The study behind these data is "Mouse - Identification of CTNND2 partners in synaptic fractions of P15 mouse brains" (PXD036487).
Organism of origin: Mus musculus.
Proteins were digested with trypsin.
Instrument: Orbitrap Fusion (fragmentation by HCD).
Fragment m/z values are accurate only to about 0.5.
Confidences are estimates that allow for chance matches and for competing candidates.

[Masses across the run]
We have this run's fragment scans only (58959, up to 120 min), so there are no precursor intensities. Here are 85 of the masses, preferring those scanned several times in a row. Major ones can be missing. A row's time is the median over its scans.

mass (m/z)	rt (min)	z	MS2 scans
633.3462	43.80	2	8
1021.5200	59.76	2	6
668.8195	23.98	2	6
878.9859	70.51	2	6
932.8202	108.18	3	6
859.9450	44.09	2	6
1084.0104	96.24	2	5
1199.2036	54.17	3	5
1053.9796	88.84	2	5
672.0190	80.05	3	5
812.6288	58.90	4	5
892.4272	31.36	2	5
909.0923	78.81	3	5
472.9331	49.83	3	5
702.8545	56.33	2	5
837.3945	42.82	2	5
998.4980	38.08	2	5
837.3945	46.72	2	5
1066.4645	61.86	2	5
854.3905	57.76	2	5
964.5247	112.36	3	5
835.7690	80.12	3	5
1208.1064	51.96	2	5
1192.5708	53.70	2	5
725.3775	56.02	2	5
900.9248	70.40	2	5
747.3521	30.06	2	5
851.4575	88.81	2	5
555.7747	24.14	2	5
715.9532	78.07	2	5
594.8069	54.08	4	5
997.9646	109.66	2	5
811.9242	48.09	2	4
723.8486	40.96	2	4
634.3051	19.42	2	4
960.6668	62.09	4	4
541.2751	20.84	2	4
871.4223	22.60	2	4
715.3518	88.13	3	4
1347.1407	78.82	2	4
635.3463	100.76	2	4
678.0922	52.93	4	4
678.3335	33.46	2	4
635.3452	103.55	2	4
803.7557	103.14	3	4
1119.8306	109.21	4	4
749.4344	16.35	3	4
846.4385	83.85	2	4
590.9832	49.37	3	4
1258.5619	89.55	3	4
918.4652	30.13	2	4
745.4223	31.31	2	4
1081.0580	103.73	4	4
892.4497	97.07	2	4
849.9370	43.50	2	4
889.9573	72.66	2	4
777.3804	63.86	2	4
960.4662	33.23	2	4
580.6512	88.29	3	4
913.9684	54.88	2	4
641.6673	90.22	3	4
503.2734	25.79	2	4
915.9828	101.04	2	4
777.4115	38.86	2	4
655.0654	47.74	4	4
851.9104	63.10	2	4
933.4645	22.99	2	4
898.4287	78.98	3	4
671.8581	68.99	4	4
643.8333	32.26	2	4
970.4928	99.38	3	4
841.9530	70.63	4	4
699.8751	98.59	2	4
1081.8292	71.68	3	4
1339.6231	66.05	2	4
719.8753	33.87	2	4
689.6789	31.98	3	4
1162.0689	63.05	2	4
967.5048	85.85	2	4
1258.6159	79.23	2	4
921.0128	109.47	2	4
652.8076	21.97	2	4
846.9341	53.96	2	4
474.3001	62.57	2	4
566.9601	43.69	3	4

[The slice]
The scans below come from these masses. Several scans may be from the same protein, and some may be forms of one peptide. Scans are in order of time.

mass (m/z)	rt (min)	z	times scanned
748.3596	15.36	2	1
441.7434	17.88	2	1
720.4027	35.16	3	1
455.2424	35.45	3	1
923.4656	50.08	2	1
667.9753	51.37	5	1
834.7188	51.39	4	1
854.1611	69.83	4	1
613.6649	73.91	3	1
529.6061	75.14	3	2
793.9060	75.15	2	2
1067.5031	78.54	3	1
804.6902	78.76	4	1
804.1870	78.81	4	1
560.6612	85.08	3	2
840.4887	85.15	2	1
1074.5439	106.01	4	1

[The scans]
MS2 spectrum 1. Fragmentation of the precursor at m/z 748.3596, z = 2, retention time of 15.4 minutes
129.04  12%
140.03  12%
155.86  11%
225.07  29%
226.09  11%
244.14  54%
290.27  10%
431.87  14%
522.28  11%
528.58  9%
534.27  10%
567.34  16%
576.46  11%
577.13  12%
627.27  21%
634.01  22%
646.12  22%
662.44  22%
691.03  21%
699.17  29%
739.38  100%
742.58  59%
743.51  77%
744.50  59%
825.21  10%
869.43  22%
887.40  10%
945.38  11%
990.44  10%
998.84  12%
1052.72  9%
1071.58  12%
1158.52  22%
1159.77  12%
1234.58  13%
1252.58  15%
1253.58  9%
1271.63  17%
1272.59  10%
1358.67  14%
Possible sequences:
1. HSISSDHSNVSTPK (99%)
Source protein: Regulator of G-protein signaling 12 (Rgs12, Q8CGE9)
Peak annotations: 129.04 y1-H2O+; 225.07 b2+; 244.14 y2+; 576.46 b11++; 627.27 b6+; 739.38 precursor-H2O++; 869.43 y8+; 1071.58 y10+; 1158.52 y11+; 1234.58 b12-H2O+; 1252.58 b12+; 1271.63 y12+; 1272.59 y12+ 13C; 1358.67 y13+

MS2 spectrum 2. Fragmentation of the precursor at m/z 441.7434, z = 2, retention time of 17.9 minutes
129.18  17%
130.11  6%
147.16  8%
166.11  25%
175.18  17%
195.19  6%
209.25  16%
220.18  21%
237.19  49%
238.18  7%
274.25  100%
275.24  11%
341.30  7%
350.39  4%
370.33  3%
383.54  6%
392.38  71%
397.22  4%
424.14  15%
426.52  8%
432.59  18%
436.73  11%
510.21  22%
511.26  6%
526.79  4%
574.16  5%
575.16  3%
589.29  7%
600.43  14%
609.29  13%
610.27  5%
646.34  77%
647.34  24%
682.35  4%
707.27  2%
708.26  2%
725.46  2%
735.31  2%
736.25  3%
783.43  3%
Possible sequences:
1. VHGSIDVR (99%)
Source protein: Oxysterol-binding protein (Osbpl7, A2A716)
Peak annotations: 175.18 y1+; 209.25 a2+; 220.18 b2-NH3+; 237.19 b2+; 274.25 y2+; 392.38 y7++; 432.59 precursor-H2O++; 589.29 y5+; 609.29 b6+; 610.27 b6+ 13C; 646.34 y6+; 647.34 y6+ 13C; 708.26 b7+; 783.43 y7+

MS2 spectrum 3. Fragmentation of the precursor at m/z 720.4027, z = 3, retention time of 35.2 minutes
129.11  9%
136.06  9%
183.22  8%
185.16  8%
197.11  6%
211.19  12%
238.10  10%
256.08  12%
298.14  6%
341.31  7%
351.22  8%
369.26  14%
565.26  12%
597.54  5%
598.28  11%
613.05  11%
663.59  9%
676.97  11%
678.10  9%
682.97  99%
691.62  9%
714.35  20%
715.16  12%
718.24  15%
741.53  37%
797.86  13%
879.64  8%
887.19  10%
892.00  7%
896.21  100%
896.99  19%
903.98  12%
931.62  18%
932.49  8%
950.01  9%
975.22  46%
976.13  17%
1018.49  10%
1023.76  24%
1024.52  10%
Possible sequences:
1. IPSAPVIPTHQTSVTTERPK (90%)
Source protein: Oxysterol-binding protein (Osbpl7, A2A716)
Peak annotations: 129.11 y1-H2O+; 183.22 a2+; 185.16 b4++; 211.19 b2+; 298.14 b3+; 341.31 a4+; 351.22 b4-H2O+; 369.26 b4+; 565.26 b6+; 613.05 b12-H2O++; 682.97 y19+++; 741.53 y13++; 797.86 y14++; 887.19 y16-H2O++; 896.21 y16++; 931.62 y17++; 975.22 y18++; 1018.49 y9+; 1023.76 y19++

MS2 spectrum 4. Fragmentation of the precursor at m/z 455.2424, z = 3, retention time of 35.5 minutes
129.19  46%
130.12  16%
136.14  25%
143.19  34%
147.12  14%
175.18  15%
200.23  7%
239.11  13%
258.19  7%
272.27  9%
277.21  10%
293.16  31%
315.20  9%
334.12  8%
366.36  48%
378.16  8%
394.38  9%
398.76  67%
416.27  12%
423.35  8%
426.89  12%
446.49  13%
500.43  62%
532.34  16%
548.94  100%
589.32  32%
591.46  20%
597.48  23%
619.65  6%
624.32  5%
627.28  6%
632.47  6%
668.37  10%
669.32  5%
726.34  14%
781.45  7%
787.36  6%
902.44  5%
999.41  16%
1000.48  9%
Possible sequences:
1. GLPPPDYAHLQR (99%)
Source protein: Oxysterol-binding protein (Osbpl7, A2A716)
Peak annotations: 136.14 immonium Y; 143.19 a2+; 175.18 y1+; 277.21 y4++; 334.12 y8+++; 366.36 y9+++; 394.38 y6++; 398.76 y10+++; 416.27 y3+; 500.43 y8++; 548.94 y9++; 597.48 y10++; 624.32 y5+; 787.36 y6+; 902.44 y7+; 999.41 y8+; 1000.48 y8+ 13C

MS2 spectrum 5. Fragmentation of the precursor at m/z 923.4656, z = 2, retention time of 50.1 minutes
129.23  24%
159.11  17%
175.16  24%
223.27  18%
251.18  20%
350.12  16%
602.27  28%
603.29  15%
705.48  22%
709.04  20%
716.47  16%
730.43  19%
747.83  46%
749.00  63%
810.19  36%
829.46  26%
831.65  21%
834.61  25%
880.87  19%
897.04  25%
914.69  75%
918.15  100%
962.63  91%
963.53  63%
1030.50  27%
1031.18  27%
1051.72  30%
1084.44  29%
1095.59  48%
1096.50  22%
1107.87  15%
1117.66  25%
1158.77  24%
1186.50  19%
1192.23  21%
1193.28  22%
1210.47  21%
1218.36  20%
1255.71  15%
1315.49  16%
Possible sequences:
1. YWSSNIHEVQGAVLSR (90%)
Source protein: Oxysterol-binding protein (Osbpl7, A2A716)
Peak annotations: 159.11 immonium W; 175.16 y1+; 350.12 b2+; 602.27 y6+; 705.48 y13++; 730.43 y7+; 749.00 y14++; 829.46 y8+; 914.69 precursor-H2O++; 1095.59 y10+; 1096.50 y10+ 13C

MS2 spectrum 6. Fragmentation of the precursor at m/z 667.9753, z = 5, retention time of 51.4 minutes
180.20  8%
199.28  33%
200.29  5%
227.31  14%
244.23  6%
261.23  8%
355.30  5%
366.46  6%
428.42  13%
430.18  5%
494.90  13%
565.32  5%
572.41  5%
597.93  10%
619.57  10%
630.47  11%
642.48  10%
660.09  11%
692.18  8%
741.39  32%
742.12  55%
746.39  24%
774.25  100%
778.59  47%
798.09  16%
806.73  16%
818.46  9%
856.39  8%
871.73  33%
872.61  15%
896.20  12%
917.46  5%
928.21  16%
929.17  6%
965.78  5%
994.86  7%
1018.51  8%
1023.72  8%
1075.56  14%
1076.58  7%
Relative to scan 3, the neutral mass is about 1176.65 Da heavier. The peaks in common include scan 3's y9+, y13++, y14++, y16++ and y19++.
Possible sequences:
1. LLQSLESLHRIPSAPVIPTHQTSVTTERPK (99%)
Source protein: Oxysterol-binding protein (Osbpl7, A2A716)
Peak annotations: 199.28 a2+; 227.31 b2+; 244.23 y2+; 355.30 b3+; 366.46 y6++; 597.93 y16+++; 630.47 y5+; 642.48 y11++; 741.39 y13++; 798.09 y14++; 818.46 y22+++; 871.73 b16++; 896.20 y16++; 917.46 y8+; 928.21 b17++; 994.86 y27+++; 1018.51 y9+; 1023.72 y19++

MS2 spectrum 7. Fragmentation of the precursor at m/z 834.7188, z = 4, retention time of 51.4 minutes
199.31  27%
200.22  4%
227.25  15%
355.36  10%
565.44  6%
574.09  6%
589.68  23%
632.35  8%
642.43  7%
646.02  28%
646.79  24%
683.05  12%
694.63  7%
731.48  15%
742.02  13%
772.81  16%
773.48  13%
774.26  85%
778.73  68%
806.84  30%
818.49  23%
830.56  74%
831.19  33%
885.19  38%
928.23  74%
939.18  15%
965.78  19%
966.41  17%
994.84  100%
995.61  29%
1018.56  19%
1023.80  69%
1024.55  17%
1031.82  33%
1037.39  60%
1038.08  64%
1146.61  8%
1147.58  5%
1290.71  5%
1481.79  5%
The same neutral mass as scan 6, at another charge and at about the same time. Recurring here: that scan's b2+, b3+, y9+, y11++, y19++, y22+++ and y27+++.
Possible sequences:
1. LLQSLESLHRIPSAPVIPTHQTSVTTERPK (99%)
Source protein: Oxysterol-binding protein (Osbpl7, A2A716)
Peak annotations: 199.31 a2+; 227.25 b2+; 355.36 b3+; 565.44 y15+++; 574.09 y10++; 589.68 b10++; 642.43 y11++; 646.02 b11++; 683.05 y19+++; 694.63 b12++; 731.48 y6+; 772.81 y21+++; 773.48 b14++ or b21+++; 818.49 y22+++; 830.56 y7+; 885.19 y24+++; 928.23 b17++ or y25+++; 965.78 y26+++; 966.41 y18-H2O++ or y18-NH3++; 994.84 y27+++; 1018.56 y9+; 1023.80 y19++; 1031.82 b28+++; 1037.39 y28+++; 1146.61 y10+; 1147.58 y10+ 13C; 1290.71 b11+; 1481.79 y13+

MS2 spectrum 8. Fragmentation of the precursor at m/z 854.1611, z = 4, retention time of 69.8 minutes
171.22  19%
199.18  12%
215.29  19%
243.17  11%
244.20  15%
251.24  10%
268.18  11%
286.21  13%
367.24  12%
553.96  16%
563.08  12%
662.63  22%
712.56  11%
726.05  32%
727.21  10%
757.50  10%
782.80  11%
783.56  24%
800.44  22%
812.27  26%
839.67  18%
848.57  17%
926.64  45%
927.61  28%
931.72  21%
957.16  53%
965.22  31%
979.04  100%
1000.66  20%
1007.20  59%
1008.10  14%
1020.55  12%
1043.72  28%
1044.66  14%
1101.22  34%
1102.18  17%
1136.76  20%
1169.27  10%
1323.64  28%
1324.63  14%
Possible sequences:
1. LHSLSISSDTTADSFSSLNPEEQEALYMKGR (90%)
Source protein: Oxysterol-binding protein (Osbpl7, A2A716)
Peak annotations: 251.24 b2+; 726.05 y12++; 782.80 y13++; 839.67 y14++; 926.64 y16++; 1043.72 y18++; 1101.22 y19++; 1136.76 y20++

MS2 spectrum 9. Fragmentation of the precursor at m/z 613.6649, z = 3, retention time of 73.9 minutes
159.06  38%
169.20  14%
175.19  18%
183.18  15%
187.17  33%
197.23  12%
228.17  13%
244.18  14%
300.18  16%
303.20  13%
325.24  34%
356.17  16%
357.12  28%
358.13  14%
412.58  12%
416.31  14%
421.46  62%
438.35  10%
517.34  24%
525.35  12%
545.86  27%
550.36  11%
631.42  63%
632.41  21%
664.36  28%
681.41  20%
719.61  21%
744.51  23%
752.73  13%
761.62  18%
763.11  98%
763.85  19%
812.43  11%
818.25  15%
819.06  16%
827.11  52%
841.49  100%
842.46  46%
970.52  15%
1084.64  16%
Possible sequences:
1. VSMPVQLNEPLNTLQR (99%)
Source protein: Oxysterol-binding protein (Osbpl7, A2A716)
Peak annotations: 159.06 a2+; 169.20 b2-H2O+; 175.19 y1+; 187.17 b2+; 300.18 b3-H2O+; 303.20 y2+; 416.31 y3+; 421.46 y7++; 517.34 y4+; 631.42 y5+; 632.41 y5+ 13C; 744.51 y6+; 761.62 y13++; 827.11 y14++; 841.49 y7+; 842.46 y7+ 13C; 970.52 y8+; 1084.64 y9+

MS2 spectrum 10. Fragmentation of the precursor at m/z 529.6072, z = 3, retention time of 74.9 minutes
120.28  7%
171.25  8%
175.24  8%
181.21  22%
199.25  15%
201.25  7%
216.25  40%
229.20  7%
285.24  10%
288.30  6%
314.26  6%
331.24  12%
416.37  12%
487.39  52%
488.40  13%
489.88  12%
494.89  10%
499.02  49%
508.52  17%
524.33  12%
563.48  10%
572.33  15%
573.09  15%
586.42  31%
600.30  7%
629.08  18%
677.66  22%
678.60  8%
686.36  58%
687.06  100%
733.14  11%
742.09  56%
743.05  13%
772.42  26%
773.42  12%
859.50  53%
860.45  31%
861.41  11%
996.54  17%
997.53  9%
Possible sequences:
1. SQDLFHSWVAQLR (99%)
Source protein: Oxysterol-binding protein (Osbpl7, A2A716)
Peak annotations: 120.28 immonium F; 175.24 y1+; 216.25 b2+; 288.30 y2+; 314.26 b3-NH3+; 331.24 b3+; 416.37 y3+; 487.39 y4+; 488.40 y4+ 13C; 489.88 y8-H2O++; 499.02 y8++; 572.33 y9++; 586.42 y5+; 629.08 y10++; 677.66 y11-H2O++; 686.36 y11++; 772.42 y6+; 773.42 y6+ 13C; 859.50 y7+; 860.45 y7+ 13C; 996.54 y8+; 997.53 y8+ 13C

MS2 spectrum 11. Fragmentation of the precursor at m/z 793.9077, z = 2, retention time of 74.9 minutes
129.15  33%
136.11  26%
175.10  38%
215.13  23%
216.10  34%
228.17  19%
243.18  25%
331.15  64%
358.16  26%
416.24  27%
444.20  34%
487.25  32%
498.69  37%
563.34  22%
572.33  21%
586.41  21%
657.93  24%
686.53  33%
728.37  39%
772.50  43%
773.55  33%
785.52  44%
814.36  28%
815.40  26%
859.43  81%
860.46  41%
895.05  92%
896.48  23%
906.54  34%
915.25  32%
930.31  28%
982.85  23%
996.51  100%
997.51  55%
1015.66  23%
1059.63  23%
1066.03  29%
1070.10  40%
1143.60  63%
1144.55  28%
The same neutral mass as scan 10, at another charge and at about the same time. The peaks in common include that scan's y4+, y5+, y6+, y7+, y8+, y8++, y9++ and y11++.
Possible sequences:
1. SQDLFHSWVAQLR (99%)
Source protein: Oxysterol-binding protein (Osbpl7, A2A716)
Peak annotations: 175.10 y1+; 216.10 b2+; 331.15 b3+; 416.24 y3+; 444.20 b4+; 487.25 y4+; 498.69 y8++; 563.34 a5+ or y9-H2O++; 572.33 y9++; 586.41 y5+; 686.53 y11++; 728.37 b6+; 772.50 y6+; 815.40 b7+; 859.43 y7+; 860.46 y7+ 13C; 996.51 y8+; 997.51 y8+ 13C; 1143.60 y9+; 1144.55 y9+ 13C

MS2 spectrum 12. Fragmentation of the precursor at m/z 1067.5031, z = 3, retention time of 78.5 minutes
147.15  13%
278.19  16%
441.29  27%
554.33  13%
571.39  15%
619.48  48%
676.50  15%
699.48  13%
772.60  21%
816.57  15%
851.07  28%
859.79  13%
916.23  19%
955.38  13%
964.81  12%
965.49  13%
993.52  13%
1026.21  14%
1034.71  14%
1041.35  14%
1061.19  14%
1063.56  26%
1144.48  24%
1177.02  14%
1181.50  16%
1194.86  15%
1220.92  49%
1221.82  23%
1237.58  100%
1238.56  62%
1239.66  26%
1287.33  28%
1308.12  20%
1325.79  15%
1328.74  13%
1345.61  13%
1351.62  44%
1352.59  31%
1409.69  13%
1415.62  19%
Possible sequences:
1. LHSLSISSDTTADSFSSLNPEEQEALYMK (90%)
Source protein: Oxysterol-binding protein (Osbpl7, A2A716)
Peak annotations: 147.15 y1+; 278.19 y2+; 441.29 y3+; 554.33 y4+; 619.48 y10++; 676.50 y11++; 699.48 b14-H2O++; 816.57 b16-H2O++; 993.52 y8-H2O+; 1237.58 y10+; 1238.56 y10+ 13C; 1328.74 b13+; 1351.62 y11+; 1352.59 y11+ 13C; 1415.62 b14+

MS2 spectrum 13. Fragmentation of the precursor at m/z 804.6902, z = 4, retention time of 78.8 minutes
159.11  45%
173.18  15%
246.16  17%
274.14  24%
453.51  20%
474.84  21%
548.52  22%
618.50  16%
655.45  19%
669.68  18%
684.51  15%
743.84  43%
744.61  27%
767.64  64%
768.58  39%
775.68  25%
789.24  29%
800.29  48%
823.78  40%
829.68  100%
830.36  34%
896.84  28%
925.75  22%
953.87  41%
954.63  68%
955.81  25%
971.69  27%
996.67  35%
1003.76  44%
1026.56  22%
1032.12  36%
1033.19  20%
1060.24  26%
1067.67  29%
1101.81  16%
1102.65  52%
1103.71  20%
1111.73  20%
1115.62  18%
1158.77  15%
Possible sequences: unassigned

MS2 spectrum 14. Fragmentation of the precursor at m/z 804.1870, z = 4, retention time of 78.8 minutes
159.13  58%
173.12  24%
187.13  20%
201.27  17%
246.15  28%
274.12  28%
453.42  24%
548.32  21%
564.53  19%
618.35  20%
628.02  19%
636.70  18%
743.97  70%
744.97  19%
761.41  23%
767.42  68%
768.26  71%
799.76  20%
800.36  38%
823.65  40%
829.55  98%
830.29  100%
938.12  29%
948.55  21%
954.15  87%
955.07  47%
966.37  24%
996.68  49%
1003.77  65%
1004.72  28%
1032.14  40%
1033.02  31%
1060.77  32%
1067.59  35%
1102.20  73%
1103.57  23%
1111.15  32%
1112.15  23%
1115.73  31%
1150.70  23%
Possible sequences: none found

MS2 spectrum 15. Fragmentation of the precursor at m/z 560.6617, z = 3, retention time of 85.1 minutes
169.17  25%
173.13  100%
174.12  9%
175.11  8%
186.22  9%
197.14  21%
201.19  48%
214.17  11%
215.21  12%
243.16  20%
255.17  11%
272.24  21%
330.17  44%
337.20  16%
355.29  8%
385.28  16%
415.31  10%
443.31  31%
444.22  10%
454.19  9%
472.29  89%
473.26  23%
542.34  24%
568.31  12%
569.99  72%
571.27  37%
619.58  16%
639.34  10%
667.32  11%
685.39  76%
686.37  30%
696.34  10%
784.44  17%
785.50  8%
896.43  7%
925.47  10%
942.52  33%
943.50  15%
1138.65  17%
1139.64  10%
Possible sequences:
1. SLEIVPVGTVNVSLPR (99%)
Source protein: Oxysterol-binding protein (Osbpl7, A2A716)
Peak annotations: 173.13 a2+; 201.19 b2+; 255.17 y2-NH3+; 272.24 y2+; 330.17 b3+; 385.28 y3+; 443.31 y8++ or b4+; 454.19 y4-H2O+; 472.29 y4+; 473.26 y4+ 13C; 542.34 b5+; 569.99 y11++; 571.27 y5+; 619.58 y12++; 639.34 b6+; 685.39 y6+; 686.37 y6+ 13C; 784.44 y7+; 785.50 y7+ 13C; 896.43 b9+; 925.47 y9-NH3+; 942.52 y9+; 943.50 y9+ 13C; 1138.65 y11+; 1139.64 y11+ 13C

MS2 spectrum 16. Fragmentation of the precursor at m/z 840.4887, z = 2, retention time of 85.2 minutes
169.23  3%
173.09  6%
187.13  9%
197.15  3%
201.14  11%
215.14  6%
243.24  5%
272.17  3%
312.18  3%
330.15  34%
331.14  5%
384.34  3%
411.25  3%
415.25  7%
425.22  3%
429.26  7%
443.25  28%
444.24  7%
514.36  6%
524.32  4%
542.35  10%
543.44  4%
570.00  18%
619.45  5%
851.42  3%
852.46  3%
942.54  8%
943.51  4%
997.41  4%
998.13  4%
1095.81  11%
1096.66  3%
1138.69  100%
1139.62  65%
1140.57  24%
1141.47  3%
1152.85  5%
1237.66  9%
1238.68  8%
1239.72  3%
Same neutral mass as scan 15, in a different charge state and at about the same time. Shared peaks include scan 15's b2+, b3+, b5+, y2+, y9+, y11+, y11++ and y12++.
Possible sequences:
1. SLEIVPVGTVNVSLPR (90%)
Source protein: Oxysterol-binding protein (Osbpl7, A2A716)
Peak annotations: 173.09 a2+; 201.14 b2+; 272.17 y2+; 312.18 b3-H2O+; 330.15 b3+; 415.25 a4+; 425.22 b4-H2O+; 443.25 b4+; 444.24 b4+ 13C; 514.36 a5+; 524.32 b5-H2O+; 542.35 b5+; 543.44 b5+ 13C; 570.00 y11++; 619.45 y12++; 942.54 y9+; 943.51 y9+ 13C; 1138.69 y11+; 1139.62 y11+ 13C; 1237.66 y12+; 1238.68 y12+ 13C

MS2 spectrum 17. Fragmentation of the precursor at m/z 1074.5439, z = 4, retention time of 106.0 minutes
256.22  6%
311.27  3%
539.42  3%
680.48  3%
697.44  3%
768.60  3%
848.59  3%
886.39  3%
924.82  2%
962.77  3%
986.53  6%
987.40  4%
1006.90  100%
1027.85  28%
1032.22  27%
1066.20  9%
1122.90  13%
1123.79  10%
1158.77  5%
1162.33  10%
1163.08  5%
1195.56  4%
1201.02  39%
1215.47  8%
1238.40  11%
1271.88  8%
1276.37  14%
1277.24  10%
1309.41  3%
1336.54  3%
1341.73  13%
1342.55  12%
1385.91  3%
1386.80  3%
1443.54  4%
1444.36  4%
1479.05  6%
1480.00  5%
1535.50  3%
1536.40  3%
Possible sequences:
1. ATTPVNIDSQAQLADDILNAPHPDMFKEQQLQIFNLMK (90%)
Source protein: Regulator of G-protein signaling 12 (Rgs12, Q8CGE9)
Peak annotations: 256.22 b3-H2O+; 680.48 b7-NH3+; 697.44 b7+; 1006.90 y8+; 1066.20 b21-H2O++; 1122.90 y18++; 1162.33 y30+++; 1238.40 y32+++; 1271.88 y21++; 1276.37 y33+++; 1341.73 y35+++; 1385.91 y23++; 1479.05 y25++; 1535.50 y26++

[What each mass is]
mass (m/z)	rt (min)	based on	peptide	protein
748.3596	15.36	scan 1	HSISSDHSNVSTPK	Rgs12
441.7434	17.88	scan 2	VHGSIDVR	Osbpl7
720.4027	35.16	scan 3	IPSAPVIPTHQTSVTTERPK	Osbpl7
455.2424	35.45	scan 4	GLPPPDYAHLQR	Osbpl7
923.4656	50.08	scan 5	YWSSNIHEVQGAVLSR	Osbpl7
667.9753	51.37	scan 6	LLQSLESLHRIPSAPVIPTHQTSVTTERPK	Osbpl7
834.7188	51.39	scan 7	LLQSLESLHRIPSAPVIPTHQTSVTTERPK	Osbpl7
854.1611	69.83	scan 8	LHSLSISSDTTADSFSSLNPEEQEALYMKGR	Osbpl7
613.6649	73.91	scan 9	VSMPVQLNEPLNTLQR	Osbpl7
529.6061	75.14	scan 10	SQDLFHSWVAQLR	Osbpl7
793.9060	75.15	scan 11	SQDLFHSWVAQLR	Osbpl7
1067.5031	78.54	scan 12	LHSLSISSDTTADSFSSLNPEEQEALYMK	Osbpl7
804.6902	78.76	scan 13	unassigned	-
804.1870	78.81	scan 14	unassigned	-
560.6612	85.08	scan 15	SLEIVPVGTVNVSLPR	Osbpl7
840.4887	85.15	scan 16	SLEIVPVGTVNVSLPR	Osbpl7
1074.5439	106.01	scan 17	ATTPVNIDSQAQLADDILNAPHPDMFKEQQLQIFNLMK	Rgs12

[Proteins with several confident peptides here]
- Scans 1 and 17: 2 peptides of Regulator of G-protein signaling 12 (Rgs12, Q8CGE9). These scans cover residues 778-815 and 855-868 of its 1381 residues.
- Scans 2, 3, 4, 5, 6, 7, 8, 9, 10, 11, 12, 15 and 16: 10 peptides of Oxysterol-binding protein (Osbpl7, A2A716). These scans cover residues 91-98, 126-138, 209-238, 285-296, 347-377, 489-504, 607-622 and 673-688 of its 837 residues.